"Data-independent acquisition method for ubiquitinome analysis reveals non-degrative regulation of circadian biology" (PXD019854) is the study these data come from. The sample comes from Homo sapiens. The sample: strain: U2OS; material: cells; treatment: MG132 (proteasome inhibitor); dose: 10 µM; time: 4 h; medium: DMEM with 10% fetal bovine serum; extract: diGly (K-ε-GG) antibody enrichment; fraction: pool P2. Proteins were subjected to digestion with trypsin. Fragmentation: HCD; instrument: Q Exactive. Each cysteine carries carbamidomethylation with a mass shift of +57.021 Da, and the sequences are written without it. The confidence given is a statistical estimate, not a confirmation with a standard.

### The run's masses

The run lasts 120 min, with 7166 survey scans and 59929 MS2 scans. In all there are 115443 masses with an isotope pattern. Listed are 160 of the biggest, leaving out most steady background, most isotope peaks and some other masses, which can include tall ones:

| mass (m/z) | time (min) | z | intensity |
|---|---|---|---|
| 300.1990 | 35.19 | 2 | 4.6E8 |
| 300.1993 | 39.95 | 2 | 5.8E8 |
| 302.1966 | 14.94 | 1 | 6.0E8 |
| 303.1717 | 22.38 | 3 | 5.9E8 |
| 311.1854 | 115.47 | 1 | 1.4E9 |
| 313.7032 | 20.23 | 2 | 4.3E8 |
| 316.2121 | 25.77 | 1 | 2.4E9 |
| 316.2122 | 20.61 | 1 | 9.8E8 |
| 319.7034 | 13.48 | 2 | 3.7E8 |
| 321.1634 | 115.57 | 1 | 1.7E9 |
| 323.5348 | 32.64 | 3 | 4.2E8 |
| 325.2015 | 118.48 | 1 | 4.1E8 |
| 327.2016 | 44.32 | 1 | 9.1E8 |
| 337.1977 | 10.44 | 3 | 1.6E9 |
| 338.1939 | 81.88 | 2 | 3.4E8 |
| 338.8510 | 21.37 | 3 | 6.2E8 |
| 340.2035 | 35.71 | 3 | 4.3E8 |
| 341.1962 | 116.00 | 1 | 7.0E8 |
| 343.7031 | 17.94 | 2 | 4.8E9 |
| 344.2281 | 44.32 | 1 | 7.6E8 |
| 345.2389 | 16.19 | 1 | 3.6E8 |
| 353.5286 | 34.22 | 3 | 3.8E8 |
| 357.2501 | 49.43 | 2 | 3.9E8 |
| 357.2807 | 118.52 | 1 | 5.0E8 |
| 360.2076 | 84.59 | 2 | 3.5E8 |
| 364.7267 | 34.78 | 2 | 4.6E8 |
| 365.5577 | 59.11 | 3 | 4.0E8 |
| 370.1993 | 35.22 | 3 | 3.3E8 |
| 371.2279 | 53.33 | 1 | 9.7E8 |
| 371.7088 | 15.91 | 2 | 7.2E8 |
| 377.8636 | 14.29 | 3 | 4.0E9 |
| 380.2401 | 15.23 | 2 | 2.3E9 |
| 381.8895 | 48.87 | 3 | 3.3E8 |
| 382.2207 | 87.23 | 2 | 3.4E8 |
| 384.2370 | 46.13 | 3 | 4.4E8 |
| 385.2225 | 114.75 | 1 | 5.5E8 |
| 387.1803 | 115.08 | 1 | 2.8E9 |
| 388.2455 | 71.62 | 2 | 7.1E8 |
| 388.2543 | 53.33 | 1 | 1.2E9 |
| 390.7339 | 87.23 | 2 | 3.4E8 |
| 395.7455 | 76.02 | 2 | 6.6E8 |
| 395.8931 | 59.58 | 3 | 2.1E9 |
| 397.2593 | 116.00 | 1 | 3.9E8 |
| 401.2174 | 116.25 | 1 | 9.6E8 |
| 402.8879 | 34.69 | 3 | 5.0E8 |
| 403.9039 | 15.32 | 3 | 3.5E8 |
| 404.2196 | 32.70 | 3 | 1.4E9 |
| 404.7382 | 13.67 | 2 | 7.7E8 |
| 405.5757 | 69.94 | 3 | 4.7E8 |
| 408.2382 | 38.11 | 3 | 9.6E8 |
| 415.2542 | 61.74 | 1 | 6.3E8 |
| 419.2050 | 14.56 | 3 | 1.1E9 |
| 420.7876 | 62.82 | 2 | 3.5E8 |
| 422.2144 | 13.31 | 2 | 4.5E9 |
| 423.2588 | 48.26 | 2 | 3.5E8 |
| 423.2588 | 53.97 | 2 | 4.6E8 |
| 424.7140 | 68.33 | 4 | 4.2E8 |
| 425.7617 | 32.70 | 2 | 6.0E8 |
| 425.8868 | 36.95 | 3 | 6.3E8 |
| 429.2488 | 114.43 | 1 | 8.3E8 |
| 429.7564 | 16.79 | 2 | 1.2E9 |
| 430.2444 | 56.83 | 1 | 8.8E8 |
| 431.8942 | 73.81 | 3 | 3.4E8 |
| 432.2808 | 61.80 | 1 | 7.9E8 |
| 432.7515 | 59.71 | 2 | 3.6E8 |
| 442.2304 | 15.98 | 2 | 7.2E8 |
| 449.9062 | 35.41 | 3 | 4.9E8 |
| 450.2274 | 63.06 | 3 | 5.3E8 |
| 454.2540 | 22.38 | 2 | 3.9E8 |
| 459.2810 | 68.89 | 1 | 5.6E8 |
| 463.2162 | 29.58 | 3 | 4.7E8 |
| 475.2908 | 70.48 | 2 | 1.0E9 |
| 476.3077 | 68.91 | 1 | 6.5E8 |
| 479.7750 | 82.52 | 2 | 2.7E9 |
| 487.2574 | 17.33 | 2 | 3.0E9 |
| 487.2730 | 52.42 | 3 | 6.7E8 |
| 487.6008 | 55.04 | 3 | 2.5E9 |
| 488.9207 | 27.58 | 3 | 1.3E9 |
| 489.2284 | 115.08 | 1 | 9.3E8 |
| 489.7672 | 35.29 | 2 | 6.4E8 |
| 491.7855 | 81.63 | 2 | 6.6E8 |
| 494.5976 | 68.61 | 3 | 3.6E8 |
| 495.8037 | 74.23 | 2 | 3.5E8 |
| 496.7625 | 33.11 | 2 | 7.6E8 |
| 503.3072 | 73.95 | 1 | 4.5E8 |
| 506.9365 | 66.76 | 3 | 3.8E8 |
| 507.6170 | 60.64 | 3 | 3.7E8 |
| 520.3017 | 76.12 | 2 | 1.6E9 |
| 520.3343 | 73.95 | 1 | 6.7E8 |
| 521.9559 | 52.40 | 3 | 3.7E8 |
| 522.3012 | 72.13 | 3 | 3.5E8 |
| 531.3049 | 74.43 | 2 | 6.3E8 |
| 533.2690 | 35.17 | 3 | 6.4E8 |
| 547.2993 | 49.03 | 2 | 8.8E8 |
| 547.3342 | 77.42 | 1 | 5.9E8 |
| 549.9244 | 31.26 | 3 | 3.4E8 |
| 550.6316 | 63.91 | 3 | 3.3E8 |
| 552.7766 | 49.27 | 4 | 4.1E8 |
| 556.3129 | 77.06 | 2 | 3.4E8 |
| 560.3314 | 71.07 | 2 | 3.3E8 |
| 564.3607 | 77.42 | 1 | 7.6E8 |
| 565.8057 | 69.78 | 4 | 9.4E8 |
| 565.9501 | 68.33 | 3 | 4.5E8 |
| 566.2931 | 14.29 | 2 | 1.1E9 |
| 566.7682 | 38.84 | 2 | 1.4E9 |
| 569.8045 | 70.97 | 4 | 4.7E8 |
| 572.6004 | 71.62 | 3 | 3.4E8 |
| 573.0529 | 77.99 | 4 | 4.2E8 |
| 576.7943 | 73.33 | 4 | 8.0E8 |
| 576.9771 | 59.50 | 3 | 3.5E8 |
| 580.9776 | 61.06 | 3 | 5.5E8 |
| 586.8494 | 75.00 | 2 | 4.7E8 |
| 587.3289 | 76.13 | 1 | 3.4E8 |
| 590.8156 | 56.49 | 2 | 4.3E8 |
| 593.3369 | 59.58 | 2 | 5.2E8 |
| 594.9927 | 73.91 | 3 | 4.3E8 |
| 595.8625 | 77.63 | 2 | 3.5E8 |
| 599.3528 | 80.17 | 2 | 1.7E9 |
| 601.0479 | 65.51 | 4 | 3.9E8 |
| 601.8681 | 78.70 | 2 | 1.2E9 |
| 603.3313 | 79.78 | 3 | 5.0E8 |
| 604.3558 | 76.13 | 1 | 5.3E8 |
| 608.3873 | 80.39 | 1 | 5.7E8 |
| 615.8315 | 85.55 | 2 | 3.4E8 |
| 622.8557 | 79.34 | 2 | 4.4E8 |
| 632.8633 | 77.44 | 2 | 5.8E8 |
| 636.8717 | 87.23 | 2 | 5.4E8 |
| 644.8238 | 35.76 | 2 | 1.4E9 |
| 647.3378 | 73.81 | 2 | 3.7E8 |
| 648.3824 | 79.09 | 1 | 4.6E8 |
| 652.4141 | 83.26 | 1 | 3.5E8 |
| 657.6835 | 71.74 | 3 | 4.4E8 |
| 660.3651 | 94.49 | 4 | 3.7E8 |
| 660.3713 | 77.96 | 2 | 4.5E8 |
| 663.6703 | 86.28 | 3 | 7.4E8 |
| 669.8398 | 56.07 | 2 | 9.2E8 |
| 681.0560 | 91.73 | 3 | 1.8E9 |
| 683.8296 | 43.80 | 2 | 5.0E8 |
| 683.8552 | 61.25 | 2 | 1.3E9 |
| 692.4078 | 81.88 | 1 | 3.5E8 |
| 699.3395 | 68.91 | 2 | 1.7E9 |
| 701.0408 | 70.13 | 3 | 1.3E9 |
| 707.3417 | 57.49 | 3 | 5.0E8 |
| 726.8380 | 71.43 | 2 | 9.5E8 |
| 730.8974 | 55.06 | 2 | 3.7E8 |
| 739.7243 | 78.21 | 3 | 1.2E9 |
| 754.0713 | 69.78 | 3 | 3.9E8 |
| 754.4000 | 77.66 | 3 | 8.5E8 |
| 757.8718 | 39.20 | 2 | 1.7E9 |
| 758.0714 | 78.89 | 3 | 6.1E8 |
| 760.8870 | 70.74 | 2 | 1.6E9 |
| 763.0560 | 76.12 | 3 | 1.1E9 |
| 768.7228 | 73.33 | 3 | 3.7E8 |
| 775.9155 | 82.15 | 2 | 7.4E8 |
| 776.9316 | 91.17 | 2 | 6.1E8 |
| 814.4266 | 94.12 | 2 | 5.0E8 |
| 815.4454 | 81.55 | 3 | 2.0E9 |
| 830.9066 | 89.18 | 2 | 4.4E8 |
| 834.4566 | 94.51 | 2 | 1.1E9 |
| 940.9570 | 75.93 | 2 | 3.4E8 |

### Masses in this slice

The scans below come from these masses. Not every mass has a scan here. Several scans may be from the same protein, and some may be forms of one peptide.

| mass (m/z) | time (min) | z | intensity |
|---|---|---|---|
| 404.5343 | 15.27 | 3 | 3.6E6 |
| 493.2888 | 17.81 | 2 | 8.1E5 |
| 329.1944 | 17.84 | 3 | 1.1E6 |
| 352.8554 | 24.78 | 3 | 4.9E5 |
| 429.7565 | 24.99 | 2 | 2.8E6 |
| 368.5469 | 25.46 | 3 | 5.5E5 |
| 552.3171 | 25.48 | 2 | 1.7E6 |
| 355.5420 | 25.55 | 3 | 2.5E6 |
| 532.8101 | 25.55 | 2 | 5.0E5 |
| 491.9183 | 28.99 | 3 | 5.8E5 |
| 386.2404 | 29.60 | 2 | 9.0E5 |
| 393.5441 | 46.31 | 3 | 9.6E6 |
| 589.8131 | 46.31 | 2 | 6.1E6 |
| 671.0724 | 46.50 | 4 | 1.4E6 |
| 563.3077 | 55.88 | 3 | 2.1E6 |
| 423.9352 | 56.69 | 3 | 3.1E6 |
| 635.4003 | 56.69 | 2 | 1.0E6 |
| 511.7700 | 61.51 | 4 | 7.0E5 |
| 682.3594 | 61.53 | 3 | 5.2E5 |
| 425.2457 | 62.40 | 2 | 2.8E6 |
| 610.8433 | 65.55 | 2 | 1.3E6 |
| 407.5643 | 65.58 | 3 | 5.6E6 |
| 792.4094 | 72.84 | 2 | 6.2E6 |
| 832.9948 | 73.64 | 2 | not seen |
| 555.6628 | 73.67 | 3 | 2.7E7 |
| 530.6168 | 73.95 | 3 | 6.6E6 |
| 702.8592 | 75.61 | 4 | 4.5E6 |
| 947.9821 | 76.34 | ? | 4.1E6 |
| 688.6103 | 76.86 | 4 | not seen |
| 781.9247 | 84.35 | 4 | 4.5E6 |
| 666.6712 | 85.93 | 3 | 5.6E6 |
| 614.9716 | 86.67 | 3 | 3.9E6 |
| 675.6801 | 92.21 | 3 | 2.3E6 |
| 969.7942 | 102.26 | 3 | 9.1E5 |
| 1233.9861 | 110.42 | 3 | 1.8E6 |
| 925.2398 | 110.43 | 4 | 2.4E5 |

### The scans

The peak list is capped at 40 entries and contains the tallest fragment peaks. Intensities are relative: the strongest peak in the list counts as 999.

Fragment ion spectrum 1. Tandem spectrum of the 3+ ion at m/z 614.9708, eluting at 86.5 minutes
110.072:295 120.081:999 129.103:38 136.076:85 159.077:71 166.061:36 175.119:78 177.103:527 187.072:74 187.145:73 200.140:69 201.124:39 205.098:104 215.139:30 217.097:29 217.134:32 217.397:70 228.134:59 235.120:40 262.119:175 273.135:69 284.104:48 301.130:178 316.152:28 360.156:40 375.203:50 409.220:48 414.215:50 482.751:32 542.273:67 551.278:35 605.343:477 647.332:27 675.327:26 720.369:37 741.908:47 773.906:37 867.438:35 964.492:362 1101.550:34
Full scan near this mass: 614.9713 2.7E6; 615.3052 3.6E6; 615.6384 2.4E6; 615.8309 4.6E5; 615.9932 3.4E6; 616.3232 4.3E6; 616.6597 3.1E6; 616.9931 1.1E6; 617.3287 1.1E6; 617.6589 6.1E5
Peptide call: GFFNIYHPFDPVAYR
Match probability: 0.99
Peaks accounted for: y1 175.119 | y3 409.220 | y5 605.343 | y6 720.369 | y7 867.438 | y8 964.492 | y8(2+) 482.751 | y9 1101.550 | y9(2+) 551.278 | b2 205.098 | y9-H2O(2+) 542.273 | a2 177.103 | internal-NI-CO 200.140 | internal-NI 228.134 | internal-HP 235.120 | internal-FN 262.119 | internal-YH-CO 273.135 | internal-YH 301.130 | internal-PFD 360.156 | internal-FNI 375.203 | internal-IYH 414.215 | immonium H 110.072 | immonium F 120.081 | immonium Y 136.076

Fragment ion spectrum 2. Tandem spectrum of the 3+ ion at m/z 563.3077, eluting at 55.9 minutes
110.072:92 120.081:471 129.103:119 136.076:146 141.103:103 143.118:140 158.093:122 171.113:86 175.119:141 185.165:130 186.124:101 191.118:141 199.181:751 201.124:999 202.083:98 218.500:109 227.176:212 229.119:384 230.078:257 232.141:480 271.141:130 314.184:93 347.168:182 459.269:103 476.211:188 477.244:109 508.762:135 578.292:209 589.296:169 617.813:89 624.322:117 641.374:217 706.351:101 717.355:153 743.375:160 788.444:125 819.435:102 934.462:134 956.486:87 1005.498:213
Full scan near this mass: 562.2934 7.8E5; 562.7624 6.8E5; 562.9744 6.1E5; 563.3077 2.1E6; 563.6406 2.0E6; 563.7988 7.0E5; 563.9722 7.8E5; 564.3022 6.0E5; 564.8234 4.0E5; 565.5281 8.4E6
Peptide call: DILVK[+114.0429]ADLQTSSQR
Match probability: 0.99
Peaks accounted for: y1 175.119 | y4 477.244 | y5 578.292 | y6 706.351 | y7 819.435 | y8 934.462 | y9 1005.498 | y10(2+) 624.322 | b2 229.119 | y1-NH3 158.093 | a2 201.124

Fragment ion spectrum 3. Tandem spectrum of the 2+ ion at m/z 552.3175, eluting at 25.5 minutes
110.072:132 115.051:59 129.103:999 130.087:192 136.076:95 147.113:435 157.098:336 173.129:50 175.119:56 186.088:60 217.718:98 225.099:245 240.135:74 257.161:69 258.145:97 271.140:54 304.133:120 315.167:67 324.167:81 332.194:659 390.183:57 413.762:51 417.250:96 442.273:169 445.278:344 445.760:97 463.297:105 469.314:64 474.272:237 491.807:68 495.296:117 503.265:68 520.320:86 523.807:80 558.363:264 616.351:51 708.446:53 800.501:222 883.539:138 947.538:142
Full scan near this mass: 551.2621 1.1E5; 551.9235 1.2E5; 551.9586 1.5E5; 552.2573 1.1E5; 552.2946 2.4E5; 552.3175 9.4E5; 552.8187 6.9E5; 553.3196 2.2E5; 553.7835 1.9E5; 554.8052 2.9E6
Peptide call: GVM[+15.9949]K[+114.0429]LIGQK
Match probability: 0.99
Peaks accounted for: y1 147.113 | y3 332.194 | y4 445.278 | y5 558.363 | y6 800.501 | y7 947.538 | y7(2+) 474.272 | y8(2+) 523.807 | b2 157.098 | b3 304.133 | y1-NH3 130.087 | y2-H2O 257.161 | y2-NH3 258.145 | y3-NH3 315.167 | y7-CH4SO 883.539 | y7-CH4SO(2+) 442.273 | y8-CH4SO(2+) 491.807 | b3-CH4SO 240.135 | b6-CH4SO 708.446 | a2 129.103 | precursor-CH4SO(2+) 520.320 | internal-GQ 186.088 | internal-M[+15.9949]K[+114.0429] 390.183 | internal-K[+114.0429]LI 469.314 | internal-M[+15.9949]K[+114.0429]L 503.265 | internal-M[+15.9949]K[+114.0429]LI 616.351

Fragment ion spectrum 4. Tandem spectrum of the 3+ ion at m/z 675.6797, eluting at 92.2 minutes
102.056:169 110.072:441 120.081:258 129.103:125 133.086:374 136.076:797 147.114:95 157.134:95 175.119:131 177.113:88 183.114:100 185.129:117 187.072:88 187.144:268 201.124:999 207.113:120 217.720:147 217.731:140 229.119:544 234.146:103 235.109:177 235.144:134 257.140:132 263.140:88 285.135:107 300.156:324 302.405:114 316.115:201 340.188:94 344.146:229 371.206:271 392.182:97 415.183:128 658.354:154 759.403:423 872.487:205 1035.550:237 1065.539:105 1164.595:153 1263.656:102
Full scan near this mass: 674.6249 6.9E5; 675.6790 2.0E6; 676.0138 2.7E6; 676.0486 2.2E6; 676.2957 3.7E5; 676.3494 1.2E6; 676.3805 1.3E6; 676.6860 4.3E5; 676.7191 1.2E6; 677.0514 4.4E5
Peptide call: VEDAIAYVEYITSSIHSK
Match probability: 0.99
Peaks accounted for: y1 147.114 | y2 234.146 | y3 371.206 | y6 658.354 | y7 759.403 | y8 872.487 | y9 1035.550 | y10 1164.595 | y11 1263.656 | b2 229.119 | b3 344.146 | b4 415.183 | y1-H2O 129.103 | a2 201.124 | internal-AI-CO 157.134 | internal-AI 185.129 | internal-DA 187.072 | internal-AY-CO 207.113 | internal-AY 235.109 | internal-YV-CO 235.144 | internal-YV 263.140 | internal-DAI 300.156 | internal-EDA 316.115 | internal-YVE 392.182 | immonium E 102.056 | immonium H 110.072 | immonium Y 136.076

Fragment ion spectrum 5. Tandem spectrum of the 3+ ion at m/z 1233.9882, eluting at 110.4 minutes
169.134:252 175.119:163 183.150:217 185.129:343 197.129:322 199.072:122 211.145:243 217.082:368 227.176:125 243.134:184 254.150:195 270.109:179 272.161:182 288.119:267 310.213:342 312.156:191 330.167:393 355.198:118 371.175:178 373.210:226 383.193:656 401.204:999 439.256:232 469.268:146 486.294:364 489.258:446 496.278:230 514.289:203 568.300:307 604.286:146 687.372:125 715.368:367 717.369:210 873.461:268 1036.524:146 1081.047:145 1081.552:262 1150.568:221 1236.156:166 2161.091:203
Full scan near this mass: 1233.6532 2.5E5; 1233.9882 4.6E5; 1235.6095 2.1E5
Peptide call: LASEIPVLEEFPLVPICVADK[+114.0429]INYGVLDWQR via the M+2 peak
Match probability: 0.90
Peaks accounted for: y1 175.119 | y3 489.258 | y4 604.286 | y5 717.369 | y7 873.461 | y8 1036.524 | y9 1150.568 | y17 2161.091 | y17(2+) 1081.047 | b2 185.129 | b3 272.161 | b4 401.204 | b5 514.289 | b3-H2O 254.150 | b4-H2O 383.193 | b5-H2O 496.278 | a4 373.210 | a5 486.294 | internal-PV-CO 169.134 | internal-IP-CO 183.150 | internal-PV 197.129 | internal-SE-H2O 199.072 | internal-IP 211.145 | internal-SE 217.082 | internal-EI 243.134 | internal-ASE-H2O 270.109 | internal-ASE 288.119 | internal-IPV 310.213 | internal-SEI-H2O 312.156 | internal-SEI 330.167 | internal-PIC 371.175 | internal-EIPV 439.256 | internal-PVLEE 568.300 | internal-PVLEEF 715.368 | y17(2+)+i 1081.552

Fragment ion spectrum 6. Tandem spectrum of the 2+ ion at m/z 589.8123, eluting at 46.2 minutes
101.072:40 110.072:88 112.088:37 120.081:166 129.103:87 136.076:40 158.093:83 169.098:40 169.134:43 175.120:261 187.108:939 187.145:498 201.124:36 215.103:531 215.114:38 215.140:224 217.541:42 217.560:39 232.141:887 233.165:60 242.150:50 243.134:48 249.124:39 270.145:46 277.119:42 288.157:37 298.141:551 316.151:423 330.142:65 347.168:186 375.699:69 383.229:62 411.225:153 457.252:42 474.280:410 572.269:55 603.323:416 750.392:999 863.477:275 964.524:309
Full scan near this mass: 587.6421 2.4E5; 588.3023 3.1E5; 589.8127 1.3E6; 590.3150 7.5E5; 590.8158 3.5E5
Peptide call: DVTLFEGK[+114.0429]R
Match probability: 0.98
Peaks accounted for: y1 175.120 | y3 474.280 | y4 603.323 | y5 750.392 | y5(2+) 375.699 | y6 863.477 | y7 964.524 | b2 215.103 | b3 316.151 | y1-NH3 158.093 | y3-NH3 457.252 | b3-H2O 298.141 | b4-H2O 411.225 | a2 187.108 | a3 288.157 | internal-TL-CO 187.145 | internal-VT 201.124 | internal-TL 215.140 | internal-FE-CO 249.124 | internal-FE 277.119 | immonium R-NH3 112.088 | immonium F 120.081

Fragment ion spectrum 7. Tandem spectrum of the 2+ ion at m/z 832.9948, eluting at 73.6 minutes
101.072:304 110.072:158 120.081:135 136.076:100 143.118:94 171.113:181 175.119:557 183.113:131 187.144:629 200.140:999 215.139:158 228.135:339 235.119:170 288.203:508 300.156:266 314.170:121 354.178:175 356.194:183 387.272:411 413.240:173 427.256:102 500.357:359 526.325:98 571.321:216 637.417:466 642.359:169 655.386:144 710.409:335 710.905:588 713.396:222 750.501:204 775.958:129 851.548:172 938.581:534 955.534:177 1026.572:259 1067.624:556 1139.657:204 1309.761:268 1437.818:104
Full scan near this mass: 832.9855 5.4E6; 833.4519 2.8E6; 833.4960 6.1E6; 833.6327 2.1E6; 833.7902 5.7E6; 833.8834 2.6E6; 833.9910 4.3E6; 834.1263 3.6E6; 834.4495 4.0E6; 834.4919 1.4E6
Peptide call: VAELLLAK[+114.0429]AAGPELR
Match probability: 0.90
Peaks accounted for: y1 175.119 | y2 288.203 | y5 571.321 | y6 642.359 | y7 713.396 | y8 955.534 | y9 1026.572 | y10 1139.657 | b2 171.113 | b3 300.156 | b4 413.240 | b5 526.325 | a2 143.118 | internal-AEL 314.170 | internal-AELL 427.256

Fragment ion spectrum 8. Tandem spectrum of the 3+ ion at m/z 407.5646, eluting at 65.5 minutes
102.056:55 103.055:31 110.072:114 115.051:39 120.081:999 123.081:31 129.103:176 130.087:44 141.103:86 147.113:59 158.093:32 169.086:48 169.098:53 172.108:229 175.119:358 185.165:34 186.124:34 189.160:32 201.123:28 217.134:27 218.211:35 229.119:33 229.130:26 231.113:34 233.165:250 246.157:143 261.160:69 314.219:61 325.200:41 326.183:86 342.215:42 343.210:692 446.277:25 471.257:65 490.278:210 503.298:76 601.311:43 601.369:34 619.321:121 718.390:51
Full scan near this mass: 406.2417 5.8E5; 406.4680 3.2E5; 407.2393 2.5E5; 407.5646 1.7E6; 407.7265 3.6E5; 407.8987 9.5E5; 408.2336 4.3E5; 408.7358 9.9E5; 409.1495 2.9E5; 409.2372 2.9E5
Peptide call: FLK[+114.0429]VEFPAR
Match probability: 0.99
Peaks accounted for: y1 175.119 | y2 246.157 | y3 343.210 | y3(2+) 172.108 | y4 490.278 | y5 619.321 | y6 718.390 | b2 261.160 | b3 503.298 | y1-NH3 158.093 | y2-NH3 229.130 | y3-H2O 325.200 | y3-NH3 326.183 | y5-H2O 601.311 | a2 233.165 | internal-PA-CO 141.103 | internal-PA 169.098 | internal-VE-CO 201.123 | internal-VE 229.119 | internal-K[+114.0429]V-CO 314.219 | internal-K[+114.0429]V 342.215 | internal-K[+114.0429]VE 471.257 | immonium E 102.056 | immonium F 120.081

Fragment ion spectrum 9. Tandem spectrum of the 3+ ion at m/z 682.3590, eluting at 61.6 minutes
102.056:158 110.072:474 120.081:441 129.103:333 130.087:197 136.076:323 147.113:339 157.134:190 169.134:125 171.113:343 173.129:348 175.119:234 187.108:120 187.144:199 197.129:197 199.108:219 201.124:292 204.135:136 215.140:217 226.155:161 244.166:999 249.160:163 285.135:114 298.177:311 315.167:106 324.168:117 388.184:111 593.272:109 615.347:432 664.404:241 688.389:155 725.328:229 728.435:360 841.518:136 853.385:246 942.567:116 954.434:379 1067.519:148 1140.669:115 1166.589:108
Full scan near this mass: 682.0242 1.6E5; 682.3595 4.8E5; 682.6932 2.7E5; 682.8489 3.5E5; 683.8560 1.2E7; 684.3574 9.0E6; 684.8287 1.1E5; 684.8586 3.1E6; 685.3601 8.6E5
Peptide call: M[+15.9949]K[+114.0429]TFHEPTTILGNSLPK via the M+1 peak
Match probability: 0.90
Other possibilities: MK[+114.0429]TFH[+15.9949]EPTTILGNSLPK via the M+1 peak (confidence 0.10)
Localization is not certain.
Peaks accounted for (top candidate): y1 147.113 | y2 244.166 | y6 615.347 | y7 728.435 | y8 841.518 | y9 942.567 | y11 1140.669 | b5(2+) 388.184 | y1-H2O 129.103 | y1-NH3 130.087 | y2-H2O 226.155 | b9-H2O(2+) 593.272 | internal-SLP 298.177 | internal-NSL 315.167 | immonium E 102.056 | immonium H 110.072 | immonium F 120.081

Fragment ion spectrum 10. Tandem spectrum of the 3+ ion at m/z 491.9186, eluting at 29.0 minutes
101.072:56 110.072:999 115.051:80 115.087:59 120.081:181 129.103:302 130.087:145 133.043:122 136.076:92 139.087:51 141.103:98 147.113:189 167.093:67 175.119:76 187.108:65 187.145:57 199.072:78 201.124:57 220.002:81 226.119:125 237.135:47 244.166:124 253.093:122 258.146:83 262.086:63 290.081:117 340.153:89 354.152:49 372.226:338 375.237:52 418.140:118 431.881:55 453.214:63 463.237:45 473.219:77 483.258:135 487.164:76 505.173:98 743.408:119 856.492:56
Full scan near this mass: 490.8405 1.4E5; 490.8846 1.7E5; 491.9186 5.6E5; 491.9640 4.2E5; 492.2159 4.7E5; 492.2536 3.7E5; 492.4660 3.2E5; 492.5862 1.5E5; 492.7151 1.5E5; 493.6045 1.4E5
Peptide call: CEQSLLK[+114.0429]EPQK
Match probability: 0.99
Peaks accounted for: y1 147.113 | y3 372.226 | y5 743.408 | y6 856.492 | b2 290.081 | b3 418.140 | b4 505.173 | y1-H2O 129.103 | y1-NH3 130.087 | y2-NH3 258.146 | y4-H2O 483.258 | b4-H2O 487.164 | a1 133.043 | a2 262.086 | immonium Q 101.072

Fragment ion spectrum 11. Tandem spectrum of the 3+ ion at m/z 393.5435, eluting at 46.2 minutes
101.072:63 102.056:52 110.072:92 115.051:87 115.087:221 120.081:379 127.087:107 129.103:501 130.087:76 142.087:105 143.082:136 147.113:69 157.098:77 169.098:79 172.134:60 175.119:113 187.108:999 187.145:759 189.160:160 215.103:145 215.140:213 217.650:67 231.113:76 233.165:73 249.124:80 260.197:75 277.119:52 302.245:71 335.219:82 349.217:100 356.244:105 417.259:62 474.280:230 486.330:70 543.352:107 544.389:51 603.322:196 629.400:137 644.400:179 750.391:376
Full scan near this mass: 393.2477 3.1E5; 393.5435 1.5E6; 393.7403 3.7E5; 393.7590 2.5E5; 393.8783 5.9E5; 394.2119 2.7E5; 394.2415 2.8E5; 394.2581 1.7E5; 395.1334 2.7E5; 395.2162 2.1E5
The same neutral mass as scan 6, at another charge and at about the same time. Recurring here: scan 6's b2, y1, y3, y4 and y5.
Peptide call: DVTLFEGK[+114.0429]R
Match probability: 0.99
Peaks accounted for: y1 175.119 | y2 417.259 | y3 474.280 | y4 603.322 | y5 750.391 | b2 215.103 | a2 187.108 | immonium E 102.056 | immonium F 120.081

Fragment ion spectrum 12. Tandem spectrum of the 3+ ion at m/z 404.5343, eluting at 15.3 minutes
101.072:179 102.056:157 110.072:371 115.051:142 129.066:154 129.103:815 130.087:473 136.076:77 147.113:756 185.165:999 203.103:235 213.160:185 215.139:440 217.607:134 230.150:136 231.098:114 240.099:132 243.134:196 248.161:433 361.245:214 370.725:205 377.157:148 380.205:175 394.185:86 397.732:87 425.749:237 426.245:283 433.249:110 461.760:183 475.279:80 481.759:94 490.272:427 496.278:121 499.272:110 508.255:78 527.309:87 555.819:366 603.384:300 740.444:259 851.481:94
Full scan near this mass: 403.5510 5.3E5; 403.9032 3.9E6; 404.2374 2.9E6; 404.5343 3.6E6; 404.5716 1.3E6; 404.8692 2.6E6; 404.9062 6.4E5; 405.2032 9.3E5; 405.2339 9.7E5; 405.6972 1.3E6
Peptide call: TEADGK[+114.0429]SYVK
Match probability: 0.90
Peaks accounted for: y1 147.113 | y4 496.278 | b2 231.098 | y1-H2O 129.103 | y1-NH3 130.087 | a2 203.103 | immonium E 102.056 | immonium Y 136.076

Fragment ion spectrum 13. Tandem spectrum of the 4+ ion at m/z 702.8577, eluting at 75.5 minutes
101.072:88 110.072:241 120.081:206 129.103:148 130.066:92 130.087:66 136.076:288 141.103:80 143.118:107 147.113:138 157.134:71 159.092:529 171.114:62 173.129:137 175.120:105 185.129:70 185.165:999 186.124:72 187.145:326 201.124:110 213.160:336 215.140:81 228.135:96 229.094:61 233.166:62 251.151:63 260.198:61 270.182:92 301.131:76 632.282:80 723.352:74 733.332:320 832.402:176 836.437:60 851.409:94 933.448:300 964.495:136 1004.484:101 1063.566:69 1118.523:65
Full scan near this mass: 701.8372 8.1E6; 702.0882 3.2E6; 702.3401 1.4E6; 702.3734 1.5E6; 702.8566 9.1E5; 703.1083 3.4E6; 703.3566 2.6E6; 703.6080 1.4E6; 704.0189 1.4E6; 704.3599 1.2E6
Peptide call: unassigned

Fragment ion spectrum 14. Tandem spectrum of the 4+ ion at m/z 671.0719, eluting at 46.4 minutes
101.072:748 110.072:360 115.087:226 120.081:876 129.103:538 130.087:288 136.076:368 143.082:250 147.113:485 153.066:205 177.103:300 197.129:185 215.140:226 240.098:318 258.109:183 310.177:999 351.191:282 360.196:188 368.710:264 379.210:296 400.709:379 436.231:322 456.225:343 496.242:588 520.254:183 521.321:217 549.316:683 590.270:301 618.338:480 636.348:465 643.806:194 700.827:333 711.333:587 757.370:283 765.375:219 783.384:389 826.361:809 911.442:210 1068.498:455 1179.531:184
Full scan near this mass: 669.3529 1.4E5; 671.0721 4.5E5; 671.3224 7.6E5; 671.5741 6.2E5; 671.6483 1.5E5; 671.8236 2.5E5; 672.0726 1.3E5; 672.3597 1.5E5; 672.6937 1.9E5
Peptide call: AAVHGLSM[+15.9949]QQEIGFQK[+114.0429]DSQGEYK
Match probability: 0.99
Peaks accounted for: y1 147.113 | y2 310.177 | y4 496.242 | y6 711.333 | y7 826.361 | y8 1068.498 | y11(2+) 700.827 | y12(2+) 757.370 | b2 143.082 | b4 379.210 | b5 436.231 | b6 549.316 | b7 636.348 | b8 783.384 | b9 911.442 | b9(2+) 456.225 | b10(2+) 520.254 | y1-H2O 129.103 | y1-NH3 130.087 | y9-NH3 1179.531 | y9-NH3(2+) 590.270 | b7-H2O 618.338 | b8-H2O 765.375 | a2 115.087 | a6 521.321 | internal-QE-H2O 240.098 | internal-QE 258.109 | immonium Q 101.072 | immonium H 110.072 | immonium F 120.081 | immonium Y 136.076

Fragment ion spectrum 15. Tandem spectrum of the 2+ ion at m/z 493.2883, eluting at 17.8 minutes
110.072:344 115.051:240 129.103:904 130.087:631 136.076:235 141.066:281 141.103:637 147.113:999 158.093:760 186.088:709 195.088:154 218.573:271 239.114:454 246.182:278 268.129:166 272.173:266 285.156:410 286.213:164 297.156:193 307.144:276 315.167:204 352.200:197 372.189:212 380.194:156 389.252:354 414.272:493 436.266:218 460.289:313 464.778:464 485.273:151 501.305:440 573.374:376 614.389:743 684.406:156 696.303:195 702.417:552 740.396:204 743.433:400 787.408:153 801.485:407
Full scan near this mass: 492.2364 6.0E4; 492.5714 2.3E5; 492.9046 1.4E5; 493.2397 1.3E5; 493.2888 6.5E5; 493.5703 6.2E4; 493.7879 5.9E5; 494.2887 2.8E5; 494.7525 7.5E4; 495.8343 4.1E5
Peptide call: K[+114.0429]EISPAVK
Match probability: 0.99
Peaks accounted for: y1 147.113 | y2 246.182 | y4 414.272 | y5 501.305 | y6 614.389 | y7 743.433 | b2 372.189 | b3 485.273 | b6 740.396 | y1-H2O 129.103 | y1-NH3 130.087

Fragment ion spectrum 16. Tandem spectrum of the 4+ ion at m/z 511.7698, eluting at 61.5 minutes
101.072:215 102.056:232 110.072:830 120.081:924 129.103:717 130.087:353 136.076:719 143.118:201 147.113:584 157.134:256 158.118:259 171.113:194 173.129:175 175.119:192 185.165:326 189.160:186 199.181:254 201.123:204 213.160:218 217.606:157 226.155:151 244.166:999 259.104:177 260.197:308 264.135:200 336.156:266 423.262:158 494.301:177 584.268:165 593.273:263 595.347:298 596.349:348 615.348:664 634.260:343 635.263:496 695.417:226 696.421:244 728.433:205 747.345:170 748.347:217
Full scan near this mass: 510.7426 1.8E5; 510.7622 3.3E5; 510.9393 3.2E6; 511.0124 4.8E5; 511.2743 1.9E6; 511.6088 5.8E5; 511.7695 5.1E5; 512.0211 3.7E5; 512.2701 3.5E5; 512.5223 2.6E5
Peptide call: M[+15.9949]K[+114.0429]TFHEPTTILGNSLPK
Match probability: 0.90
Peaks accounted for: y1 147.113 | y2 244.166 | y6 615.348 | y7 728.433 | y1-H2O 129.103 | y1-NH3 130.087 | y2-H2O 226.155 | b9-H2O(2+) 593.273 | internal-GNS 259.104 | immonium E 102.056 | immonium H 110.072 | immonium F 120.081

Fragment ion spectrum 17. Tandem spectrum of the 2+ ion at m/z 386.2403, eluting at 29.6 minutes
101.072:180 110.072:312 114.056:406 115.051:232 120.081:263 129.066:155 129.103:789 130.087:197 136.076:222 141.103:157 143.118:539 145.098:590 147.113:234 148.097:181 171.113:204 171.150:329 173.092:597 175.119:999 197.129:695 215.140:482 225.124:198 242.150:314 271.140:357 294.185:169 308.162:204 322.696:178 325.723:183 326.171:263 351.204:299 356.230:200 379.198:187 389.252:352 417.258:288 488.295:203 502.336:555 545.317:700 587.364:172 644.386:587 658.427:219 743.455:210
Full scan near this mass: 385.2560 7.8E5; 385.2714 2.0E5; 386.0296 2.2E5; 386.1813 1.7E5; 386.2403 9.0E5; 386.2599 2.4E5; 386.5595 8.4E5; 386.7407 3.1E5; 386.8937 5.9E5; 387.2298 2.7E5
Peptide call: unassigned

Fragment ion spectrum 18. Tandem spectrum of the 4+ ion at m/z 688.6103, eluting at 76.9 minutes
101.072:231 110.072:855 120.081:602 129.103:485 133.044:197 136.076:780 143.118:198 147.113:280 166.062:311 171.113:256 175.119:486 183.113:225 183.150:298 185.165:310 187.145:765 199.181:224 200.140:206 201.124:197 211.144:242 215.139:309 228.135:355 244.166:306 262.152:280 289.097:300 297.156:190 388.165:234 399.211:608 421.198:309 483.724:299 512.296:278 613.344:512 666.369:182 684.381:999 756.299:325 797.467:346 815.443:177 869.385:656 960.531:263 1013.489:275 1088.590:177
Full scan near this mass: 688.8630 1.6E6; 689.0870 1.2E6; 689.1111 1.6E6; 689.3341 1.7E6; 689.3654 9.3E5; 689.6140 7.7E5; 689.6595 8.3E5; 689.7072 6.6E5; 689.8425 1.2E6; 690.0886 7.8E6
Peptide call: unassigned

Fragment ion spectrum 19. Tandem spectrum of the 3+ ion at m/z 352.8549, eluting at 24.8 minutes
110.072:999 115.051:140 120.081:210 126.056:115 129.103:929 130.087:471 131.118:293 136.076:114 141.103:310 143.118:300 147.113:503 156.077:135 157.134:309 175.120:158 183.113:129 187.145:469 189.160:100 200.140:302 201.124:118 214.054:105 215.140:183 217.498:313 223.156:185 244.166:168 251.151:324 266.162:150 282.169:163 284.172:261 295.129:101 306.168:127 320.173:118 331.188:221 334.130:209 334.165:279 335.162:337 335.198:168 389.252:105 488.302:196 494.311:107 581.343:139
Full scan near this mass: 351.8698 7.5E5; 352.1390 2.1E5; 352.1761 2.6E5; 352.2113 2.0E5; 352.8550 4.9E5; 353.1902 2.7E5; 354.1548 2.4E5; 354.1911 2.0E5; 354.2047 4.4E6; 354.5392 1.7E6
Peptide call: NLTM[+15.9949]SPLHK
Match probability: 0.98
Peaks accounted for: y1 147.113 | y2 284.172 | y4 494.311 | y5 581.343 | y1-H2O 129.103 | y1-NH3 130.087 | y2-H2O 266.162 | y5-H2O(2+) 282.169 | a2 200.140 | immonium H 110.072

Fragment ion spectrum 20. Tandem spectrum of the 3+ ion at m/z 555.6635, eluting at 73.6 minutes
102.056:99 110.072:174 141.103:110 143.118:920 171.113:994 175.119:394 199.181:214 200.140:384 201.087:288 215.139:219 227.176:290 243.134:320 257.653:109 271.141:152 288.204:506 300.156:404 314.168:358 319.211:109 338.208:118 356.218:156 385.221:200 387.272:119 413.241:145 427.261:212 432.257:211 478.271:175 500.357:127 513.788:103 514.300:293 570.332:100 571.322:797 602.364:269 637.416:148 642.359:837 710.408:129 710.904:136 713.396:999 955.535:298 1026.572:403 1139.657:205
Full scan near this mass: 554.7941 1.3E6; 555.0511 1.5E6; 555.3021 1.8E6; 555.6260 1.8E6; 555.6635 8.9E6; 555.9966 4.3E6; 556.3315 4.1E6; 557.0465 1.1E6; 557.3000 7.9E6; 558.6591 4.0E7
Same neutral mass as scan 7, in a different charge state and at about the same time. Recurring here: that scan's y1, y2, y5, y6, y7, y8, y9 and y10.
Peptide call: VAELLLAK[+114.0429]AAGPELR
Match probability: 0.99
Peaks accounted for: y1 175.119 | y2 288.204 | y4 514.300 | y4(2+) 257.653 | y5 571.322 | y6 642.359 | y7 713.396 | y8 955.535 | y8(2+) 478.271 | y9 1026.572 | y9(2+) 513.788 | y10 1139.657 | y10(2+) 570.332 | b2 171.113 | b3 300.156 | b4 413.241 | a2 143.118 | internal-LL-CO 199.181 | internal-AE 201.087 | internal-EL-CO 215.139 | internal-LL 227.176 | internal-EL 243.134 | internal-ELL-H2O 338.208 | internal-ELL 356.218 | internal-AK[+114.0429]A 385.221 | immonium E 102.056

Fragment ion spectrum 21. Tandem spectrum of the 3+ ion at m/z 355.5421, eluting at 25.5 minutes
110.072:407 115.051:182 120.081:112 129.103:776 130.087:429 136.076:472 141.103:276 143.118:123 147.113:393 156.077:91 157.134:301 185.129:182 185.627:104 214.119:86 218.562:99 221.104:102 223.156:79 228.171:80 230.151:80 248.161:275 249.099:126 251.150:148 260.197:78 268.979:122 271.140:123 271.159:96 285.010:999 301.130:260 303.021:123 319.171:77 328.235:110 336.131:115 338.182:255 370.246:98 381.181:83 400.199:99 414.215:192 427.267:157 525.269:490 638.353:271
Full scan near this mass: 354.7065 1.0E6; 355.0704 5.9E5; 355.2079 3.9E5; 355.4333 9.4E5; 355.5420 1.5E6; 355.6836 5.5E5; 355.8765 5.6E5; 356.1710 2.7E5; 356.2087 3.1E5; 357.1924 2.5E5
Peptide call: LAK[+114.0429]IGGYTK
Match probability: 0.99
Peaks accounted for: y1 147.113 | y2 248.161 | y5 525.269 | y6 638.353 | b2 185.129 | b3 427.267 | y1-H2O 129.103 | y1-NH3 130.087 | y2-H2O 230.151 | a2 157.134 | immonium Y 136.076

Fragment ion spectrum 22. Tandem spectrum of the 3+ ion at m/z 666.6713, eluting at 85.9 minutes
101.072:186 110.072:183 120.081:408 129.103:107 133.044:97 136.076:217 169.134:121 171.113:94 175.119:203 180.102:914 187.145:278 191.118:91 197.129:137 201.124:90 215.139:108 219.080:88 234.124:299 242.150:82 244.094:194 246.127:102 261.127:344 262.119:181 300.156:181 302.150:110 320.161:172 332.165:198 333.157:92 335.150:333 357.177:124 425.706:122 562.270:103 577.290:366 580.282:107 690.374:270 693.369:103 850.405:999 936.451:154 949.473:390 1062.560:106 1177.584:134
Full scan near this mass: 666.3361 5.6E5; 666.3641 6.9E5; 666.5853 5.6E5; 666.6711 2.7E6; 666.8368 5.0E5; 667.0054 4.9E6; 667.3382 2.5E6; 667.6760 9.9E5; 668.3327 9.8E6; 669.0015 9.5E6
Peptide call: LM[+15.9949]AFTLQDLVCLK[+114.0429]CR
Match probability: 0.99
Peaks accounted for: y1 175.119 | y2 335.150 | y3 577.290 | y4 690.374 | y5 850.405 | y5(2+) 425.706 | y6 949.473 | y7 1062.560 | y8 1177.584 | b2 261.127 | b3 332.165 | b5 580.282 | b6 693.369 | b8 936.451 | b2-CH4SO 197.129 | b5-H2O 562.270 | internal-TL-CO 187.145 | internal-TL 215.139 | internal-M[+15.9949]A 219.080 | internal-LQ 242.150 | internal-QD 244.094 | internal-AFT-H2O 302.150 | internal-AFT 320.161 | internal-LQD 357.177 | immonium Q 101.072 | immonium F 120.081 | immonium C(cam) 133.044

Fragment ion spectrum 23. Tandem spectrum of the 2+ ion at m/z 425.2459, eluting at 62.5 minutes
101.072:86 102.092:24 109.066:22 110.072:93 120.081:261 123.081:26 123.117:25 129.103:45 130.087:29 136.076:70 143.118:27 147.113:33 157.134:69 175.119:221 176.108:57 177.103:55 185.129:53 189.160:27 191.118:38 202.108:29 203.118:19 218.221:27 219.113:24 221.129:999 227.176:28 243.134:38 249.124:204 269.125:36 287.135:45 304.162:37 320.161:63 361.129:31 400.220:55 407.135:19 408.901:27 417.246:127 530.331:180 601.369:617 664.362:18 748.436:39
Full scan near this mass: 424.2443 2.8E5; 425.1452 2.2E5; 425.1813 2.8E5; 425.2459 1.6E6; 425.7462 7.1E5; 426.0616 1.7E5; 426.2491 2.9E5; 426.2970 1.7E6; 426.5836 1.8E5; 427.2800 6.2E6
Peptide call: TFAILER
Match probability: 0.99
Peaks accounted for: y1 175.119 | y2 304.162 | y3 417.246 | y4 530.331 | y5 601.369 | y6 748.436 | b2 249.124 | b3 320.161 | y2-NH3 287.135 | y3-NH3 400.220 | a2 221.129 | internal-AI-CO 157.134 | internal-AI 185.129 | internal-FA-CO 191.118 | internal-FA 219.113 | internal-IL 227.176 | internal-LE 243.134 | immonium F 120.081

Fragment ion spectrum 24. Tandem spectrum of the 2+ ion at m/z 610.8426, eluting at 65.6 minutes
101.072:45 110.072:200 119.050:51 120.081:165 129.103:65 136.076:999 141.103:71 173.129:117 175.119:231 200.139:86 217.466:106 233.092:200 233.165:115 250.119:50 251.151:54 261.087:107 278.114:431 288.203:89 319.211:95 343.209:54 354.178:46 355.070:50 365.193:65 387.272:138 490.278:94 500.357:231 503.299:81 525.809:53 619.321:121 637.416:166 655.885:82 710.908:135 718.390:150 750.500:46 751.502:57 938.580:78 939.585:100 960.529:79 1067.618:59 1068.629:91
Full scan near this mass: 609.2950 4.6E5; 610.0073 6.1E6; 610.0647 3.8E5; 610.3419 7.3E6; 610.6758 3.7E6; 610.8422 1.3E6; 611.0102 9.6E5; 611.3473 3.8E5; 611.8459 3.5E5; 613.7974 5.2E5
Same neutral mass as scan 8, in a different charge state and at about the same time. The peaks in common include scan 8's b3, y1, y3, y4, y5 and y6.
Peptide call: FLK[+114.0429]VEFPAR
Match probability: 0.99
Peaks accounted for: y1 175.119 | y3 343.209 | y4 490.278 | y5 619.321 | y6 718.390 | y7 960.529 | b3 503.299 | a2 233.165 | immonium F 120.081

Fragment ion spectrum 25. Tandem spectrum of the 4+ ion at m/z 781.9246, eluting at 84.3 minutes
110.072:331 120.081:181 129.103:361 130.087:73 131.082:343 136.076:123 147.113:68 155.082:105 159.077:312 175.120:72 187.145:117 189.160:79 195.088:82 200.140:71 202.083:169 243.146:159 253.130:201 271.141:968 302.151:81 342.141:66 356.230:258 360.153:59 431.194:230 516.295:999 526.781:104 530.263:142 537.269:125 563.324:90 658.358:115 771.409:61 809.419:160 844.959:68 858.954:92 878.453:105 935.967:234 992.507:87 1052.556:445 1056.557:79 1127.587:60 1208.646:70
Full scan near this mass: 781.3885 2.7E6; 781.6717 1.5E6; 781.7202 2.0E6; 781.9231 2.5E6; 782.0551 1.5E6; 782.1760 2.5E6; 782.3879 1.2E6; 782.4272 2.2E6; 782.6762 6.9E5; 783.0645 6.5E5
Peptide call: LK[+114.0429]PGFEVKPSELEPLHGVPGPGLDPFPR via the M+1 peak
Match probability: 0.60
Peaks accounted for: y1 175.120 | y4 516.295 | y10 1052.556 | y10(2+) 526.781 | y12 1208.646 | b2 356.230 | b17(3+) 658.358 | internal-PGF 302.151 | internal-PGFE 431.194 | internal-PGFEV 530.263 | internal-PGPGLD 537.269 | immonium H 110.072 | immonium F 120.081

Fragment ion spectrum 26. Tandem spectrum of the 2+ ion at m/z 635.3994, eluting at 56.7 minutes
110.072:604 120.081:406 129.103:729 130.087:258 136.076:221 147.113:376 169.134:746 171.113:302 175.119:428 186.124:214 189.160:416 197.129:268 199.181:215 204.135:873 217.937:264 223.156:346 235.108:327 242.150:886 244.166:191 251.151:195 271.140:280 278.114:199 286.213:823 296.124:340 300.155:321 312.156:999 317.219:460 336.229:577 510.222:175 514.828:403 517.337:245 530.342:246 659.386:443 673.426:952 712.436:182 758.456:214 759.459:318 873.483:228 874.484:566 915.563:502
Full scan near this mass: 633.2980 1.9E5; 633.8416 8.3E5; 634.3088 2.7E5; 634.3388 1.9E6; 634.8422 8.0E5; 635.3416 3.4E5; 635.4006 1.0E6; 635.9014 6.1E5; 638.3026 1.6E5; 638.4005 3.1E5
Peptide call: AGIIK[+114.0429]GVTVIGK
Match probability: 0.99
Peaks accounted for: y1 147.113 | y2 204.135 | y3 317.219 | y5 517.337 | y7 673.426 | y8 915.563 | y9(2+) 514.828 | b3 242.150 | y1-H2O 129.103 | y1-NH3 130.087 | y2-H2O 186.124

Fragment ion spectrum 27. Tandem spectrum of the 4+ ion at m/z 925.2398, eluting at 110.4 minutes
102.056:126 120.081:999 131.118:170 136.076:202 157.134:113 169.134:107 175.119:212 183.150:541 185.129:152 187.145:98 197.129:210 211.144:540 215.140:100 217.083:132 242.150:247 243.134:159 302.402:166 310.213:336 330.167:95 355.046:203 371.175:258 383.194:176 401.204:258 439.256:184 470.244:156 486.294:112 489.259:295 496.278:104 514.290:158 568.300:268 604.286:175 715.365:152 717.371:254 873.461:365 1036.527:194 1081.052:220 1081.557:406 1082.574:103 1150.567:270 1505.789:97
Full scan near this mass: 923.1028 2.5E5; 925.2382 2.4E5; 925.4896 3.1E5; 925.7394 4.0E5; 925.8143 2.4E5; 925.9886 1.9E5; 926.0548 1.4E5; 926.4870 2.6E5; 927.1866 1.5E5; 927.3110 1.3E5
Peptide call: LASEIPVLEEFPLVPICVADK[+114.0429]INYGVLDWQR
Match probability: 0.90
Peaks accounted for: y1 175.119 | y3 489.259 | y4 604.286 | y5 717.371 | y7 873.461 | y8 1036.527 | y9 1150.567 | y11 1505.789 | y17(2+) 1081.052 | b2 185.129 | b4 401.204 | b5 514.290 | b4-H2O 383.194 | b5-H2O 496.278 | a2 157.134 | a5 486.294 | internal-PV-CO 169.134 | internal-IP-CO 183.150 | internal-PV 197.129 | internal-IP 211.144 | internal-EI-CO 215.140 | internal-SE 217.083 | internal-EI 243.134 | internal-IPV 310.213 | internal-SEI 330.167 | internal-PIC 371.175 | internal-EIPV 439.256 | internal-VPIC 470.244 | internal-PVLEE 568.300 | internal-PVLEEF 715.365 | immonium E 102.056 | immonium F 120.081 | immonium Y 136.076 | y17(2+)+i 1081.557

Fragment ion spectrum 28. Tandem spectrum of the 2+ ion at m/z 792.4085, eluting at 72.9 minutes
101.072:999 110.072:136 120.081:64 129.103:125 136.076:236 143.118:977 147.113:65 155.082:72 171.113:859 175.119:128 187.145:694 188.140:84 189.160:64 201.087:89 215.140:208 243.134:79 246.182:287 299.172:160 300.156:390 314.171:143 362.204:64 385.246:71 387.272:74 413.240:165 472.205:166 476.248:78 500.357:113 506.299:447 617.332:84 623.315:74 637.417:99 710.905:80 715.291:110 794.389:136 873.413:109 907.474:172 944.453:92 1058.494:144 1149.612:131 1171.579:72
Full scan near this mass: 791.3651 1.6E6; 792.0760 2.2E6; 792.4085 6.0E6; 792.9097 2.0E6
Peptide call: VAELINASYFNNTK
Match probability: 0.99
Peaks accounted for: y1 147.113 | y3 362.204 | y4 476.248 | y5 623.315 | y7 873.413 | y8 944.453 | y9 1058.494 | y10 1171.579 | b2 171.113 | b3 300.156 | b4 413.240 | y1-H2O 129.103 | a2 143.118 | a4 385.246 | internal-AE 201.087 | internal-EL-CO 215.140 | internal-EL 243.134 | internal-INA 299.172 | internal-AEL 314.171 | immonium F 120.081 | immonium Y 136.076

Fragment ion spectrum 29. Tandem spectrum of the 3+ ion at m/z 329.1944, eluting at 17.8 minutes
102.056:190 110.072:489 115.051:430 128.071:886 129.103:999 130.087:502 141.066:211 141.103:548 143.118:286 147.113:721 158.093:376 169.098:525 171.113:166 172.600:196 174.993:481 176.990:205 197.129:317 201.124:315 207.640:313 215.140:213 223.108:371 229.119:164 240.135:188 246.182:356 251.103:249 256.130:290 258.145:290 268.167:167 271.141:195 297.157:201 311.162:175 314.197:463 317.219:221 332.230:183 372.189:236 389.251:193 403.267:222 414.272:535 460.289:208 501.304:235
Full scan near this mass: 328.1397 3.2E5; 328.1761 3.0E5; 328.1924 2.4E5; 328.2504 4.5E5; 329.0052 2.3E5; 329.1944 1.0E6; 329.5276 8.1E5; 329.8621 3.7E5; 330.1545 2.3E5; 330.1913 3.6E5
The same neutral mass as scan 15, in a different charge state and at about the same time. Shared peaks include scan 15's b2, y1, y2, y4 and y5.
Peptide call: K[+114.0429]EISPAVK
Match probability: 0.99
Peaks accounted for: y1 147.113 | y2 246.182 | y3 317.219 | y4 414.272 | y4(2+) 207.640 | y5 501.304 | b2 372.189 | y1-H2O 129.103 | y1-NH3 130.087 | internal-SPA 256.130 | internal-PAV 268.167 | immonium E 102.056

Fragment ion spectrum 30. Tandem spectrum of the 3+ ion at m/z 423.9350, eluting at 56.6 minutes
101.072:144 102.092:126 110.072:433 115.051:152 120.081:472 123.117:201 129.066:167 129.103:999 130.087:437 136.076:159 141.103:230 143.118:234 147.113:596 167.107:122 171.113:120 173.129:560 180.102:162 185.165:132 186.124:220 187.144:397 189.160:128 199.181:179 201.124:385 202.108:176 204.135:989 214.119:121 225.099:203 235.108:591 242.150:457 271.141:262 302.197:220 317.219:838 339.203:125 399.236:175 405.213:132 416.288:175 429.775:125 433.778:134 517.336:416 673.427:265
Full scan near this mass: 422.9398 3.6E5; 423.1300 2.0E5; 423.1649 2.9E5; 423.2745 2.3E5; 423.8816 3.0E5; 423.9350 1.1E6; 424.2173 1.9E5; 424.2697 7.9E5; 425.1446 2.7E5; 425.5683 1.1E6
The same neutral mass as scan 26, in a different charge state and at about the same time. Shared peaks include scan 26's b3, y1, y2, y3, y5 and y7.
Peptide call: AGIIK[+114.0429]GVTVIGK
Match probability: 0.99
Peaks accounted for: y1 147.113 | y2 204.135 | y3 317.219 | y4 416.288 | y5 517.336 | y7 673.427 | b2 129.066 | b3 242.150 | y1-H2O 129.103 | y1-NH3 130.087 | y2-H2O 186.124 | a2 101.072 | internal-K[+114.0429]GV 399.236

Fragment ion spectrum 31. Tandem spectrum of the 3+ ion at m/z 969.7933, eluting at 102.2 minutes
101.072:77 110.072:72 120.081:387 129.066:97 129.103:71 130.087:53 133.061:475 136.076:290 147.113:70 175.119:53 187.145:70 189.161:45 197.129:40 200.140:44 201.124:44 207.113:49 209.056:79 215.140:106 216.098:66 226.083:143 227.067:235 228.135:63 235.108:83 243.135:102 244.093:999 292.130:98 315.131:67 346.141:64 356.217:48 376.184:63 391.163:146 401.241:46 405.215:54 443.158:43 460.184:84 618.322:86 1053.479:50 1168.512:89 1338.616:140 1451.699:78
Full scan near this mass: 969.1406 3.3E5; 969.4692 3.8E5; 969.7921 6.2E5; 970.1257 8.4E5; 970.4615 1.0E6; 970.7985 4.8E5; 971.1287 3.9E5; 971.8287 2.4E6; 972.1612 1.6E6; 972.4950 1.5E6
Peptide call: DQFSFAENLYQIIGIDCFQK[+114.0429]NDK
Match probability: 0.90
Peaks accounted for: y1 147.113 | y3 376.184 | y4 618.322 | y7 1053.479 | y8 1168.512 | y10 1338.616 | y11 1451.699 | b2 244.093 | b3 391.163 | y1-H2O 129.103 | y1-NH3 130.087 | b2-H2O 226.083 | b2-NH3 227.067 | b4-H2O 460.184 | a2 216.098 | internal-NL-CO 200.140 | internal-FS-CO 207.113 | internal-NL 228.135 | internal-FS 235.108 | internal-YQ 292.130 | internal-AEN 315.131 | internal-LYQ 405.215 | immonium Q 101.072 | immonium F 120.081 | immonium Y 136.076

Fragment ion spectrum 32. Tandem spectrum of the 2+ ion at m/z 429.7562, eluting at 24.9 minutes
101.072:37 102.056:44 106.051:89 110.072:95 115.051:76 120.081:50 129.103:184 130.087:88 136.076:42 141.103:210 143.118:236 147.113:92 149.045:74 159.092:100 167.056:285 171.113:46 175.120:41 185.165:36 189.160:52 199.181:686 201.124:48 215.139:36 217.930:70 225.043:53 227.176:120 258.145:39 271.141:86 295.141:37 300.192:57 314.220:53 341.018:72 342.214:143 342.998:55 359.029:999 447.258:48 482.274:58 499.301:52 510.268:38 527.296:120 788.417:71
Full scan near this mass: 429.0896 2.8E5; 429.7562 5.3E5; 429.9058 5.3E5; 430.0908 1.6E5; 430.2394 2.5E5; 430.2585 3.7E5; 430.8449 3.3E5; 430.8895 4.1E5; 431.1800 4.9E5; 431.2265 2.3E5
Peptide call: none found

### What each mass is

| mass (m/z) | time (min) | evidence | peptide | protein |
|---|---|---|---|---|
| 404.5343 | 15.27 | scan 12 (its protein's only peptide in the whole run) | TEADGK[+114.0429]SYVK | ENDOG (rests on one peptide) |
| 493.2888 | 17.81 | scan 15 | K[+114.0429]EISPAVK | POLE |
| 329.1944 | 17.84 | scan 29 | K[+114.0429]EISPAVK | POLE |
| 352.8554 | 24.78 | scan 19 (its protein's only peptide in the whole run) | NLTM[+15.9949]SPLHK | KMT2D (rests on one peptide) |
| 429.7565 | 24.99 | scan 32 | not assigned | - |
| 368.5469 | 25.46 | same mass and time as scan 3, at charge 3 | GVM[+15.9949]K[+114.0429]LIGQK | RBM43 |
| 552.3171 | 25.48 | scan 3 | GVM[+15.9949]K[+114.0429]LIGQK | RBM43 |
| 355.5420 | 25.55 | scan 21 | LAK[+114.0429]IGGYTK | SLFN12 (or a close relative) |
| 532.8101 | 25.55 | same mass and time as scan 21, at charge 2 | LAK[+114.0429]IGGYTK | SLFN12 (or a close relative) |
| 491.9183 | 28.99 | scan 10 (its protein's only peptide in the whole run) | CEQSLLK[+114.0429]EPQK | NCDN (rests on one peptide) |
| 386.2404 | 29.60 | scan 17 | not assigned | - |
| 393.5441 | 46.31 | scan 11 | DVTLFEGK[+114.0429]R | QNG1 |
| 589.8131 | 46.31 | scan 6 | DVTLFEGK[+114.0429]R | QNG1 |
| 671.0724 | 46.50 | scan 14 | AAVHGLSM[+15.9949]QQEIGFQK[+114.0429]DSQGEYK | POLE |
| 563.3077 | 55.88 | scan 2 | DILVK[+114.0429]ADLQTSSQR | TRAPPC13 |
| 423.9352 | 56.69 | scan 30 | AGIIK[+114.0429]GVTVIGK | TRAPPC13 |
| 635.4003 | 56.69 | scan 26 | AGIIK[+114.0429]GVTVIGK | TRAPPC13 |
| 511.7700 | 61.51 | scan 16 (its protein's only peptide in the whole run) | M[+15.9949]K[+114.0429]TFHEPTTILGNSLPK | KANSL1L (rests on one peptide) |
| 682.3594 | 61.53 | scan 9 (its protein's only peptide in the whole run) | M[+15.9949]K[+114.0429]TFHEPTTILGNSLPK via the M+1 peak (site uncertain) | KANSL1L (rests on one peptide) |
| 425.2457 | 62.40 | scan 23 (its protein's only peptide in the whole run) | TFAILER | B3GLCT (rests on one peptide) |
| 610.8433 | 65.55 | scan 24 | FLK[+114.0429]VEFPAR | MAN2C1 |
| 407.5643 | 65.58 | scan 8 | FLK[+114.0429]VEFPAR | MAN2C1 |
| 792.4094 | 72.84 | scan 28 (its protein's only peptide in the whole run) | VAELINASYFNNTK | DCAF8L2 (rests on one peptide) |
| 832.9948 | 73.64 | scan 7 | VAELLLAK[+114.0429]AAGPELR | QNG1 |
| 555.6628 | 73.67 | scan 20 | VAELLLAK[+114.0429]AAGPELR | QNG1 |
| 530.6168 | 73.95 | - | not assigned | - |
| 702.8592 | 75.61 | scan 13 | not assigned | - |
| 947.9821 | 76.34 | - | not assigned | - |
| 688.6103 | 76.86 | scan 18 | not assigned | - |
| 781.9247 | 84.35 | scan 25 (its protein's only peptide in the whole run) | LK[+114.0429]PGFEVKPSELEPLHGVPGPGLDPFPR via the M+1 peak (uncertain) | ATN1, if the peptide is right (rests on one peptide) |
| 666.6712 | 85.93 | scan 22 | LM[+15.9949]AFTLQDLVCLK[+114.0429]CR | POLE |
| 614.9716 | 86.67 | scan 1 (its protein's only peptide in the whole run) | GFFNIYHPFDPVAYR | DDHD2 (rests on one peptide) |
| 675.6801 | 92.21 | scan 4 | VEDAIAYVEYITSSIHSK | POLE |
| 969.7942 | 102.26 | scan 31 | DQFSFAENLYQIIGIDCFQK[+114.0429]NDK | SLFN12 |
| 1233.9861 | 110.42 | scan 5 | LASEIPVLEEFPLVPICVADK[+114.0429]INYGVLDWQR via the M+2 peak | POLE |
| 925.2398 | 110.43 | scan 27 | LASEIPVLEEFPLVPICVADK[+114.0429]INYGVLDWQR | POLE |

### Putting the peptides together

- Scans 2, 26 and 30: 2 peptides of Trafficking protein particle complex subunit 13 (TRAPPC13, A5PLN9). These scans cover residues 96-109 and 265-276 of its 417 residues.
- Scans 4, 5, 14, 15, 22, 27 and 29: 5 peptides of DNA polymerase epsilon catalytic subunit A (POLE, Q07864). These scans cover residues 168-175, 376-398, 1596-1626, 1880-1897 and 2211-2225 of its 2286 residues.
- Scans 6, 7, 11 and 20: 2 peptides of Queuosine 5'-phosphate N-glycosylase/hydrolase (QNG1, Q5T6V5). These scans cover residues 31-45 and 194-202 of its 341 residues.
- Scans 21 and 31: 2 peptides of Ribonuclease SLFN12 (SLFN12, Q8IYM2). These scans cover residues 481-489 and 546-568 of its 578 residues. 1 of the peptides could also come from a close relative.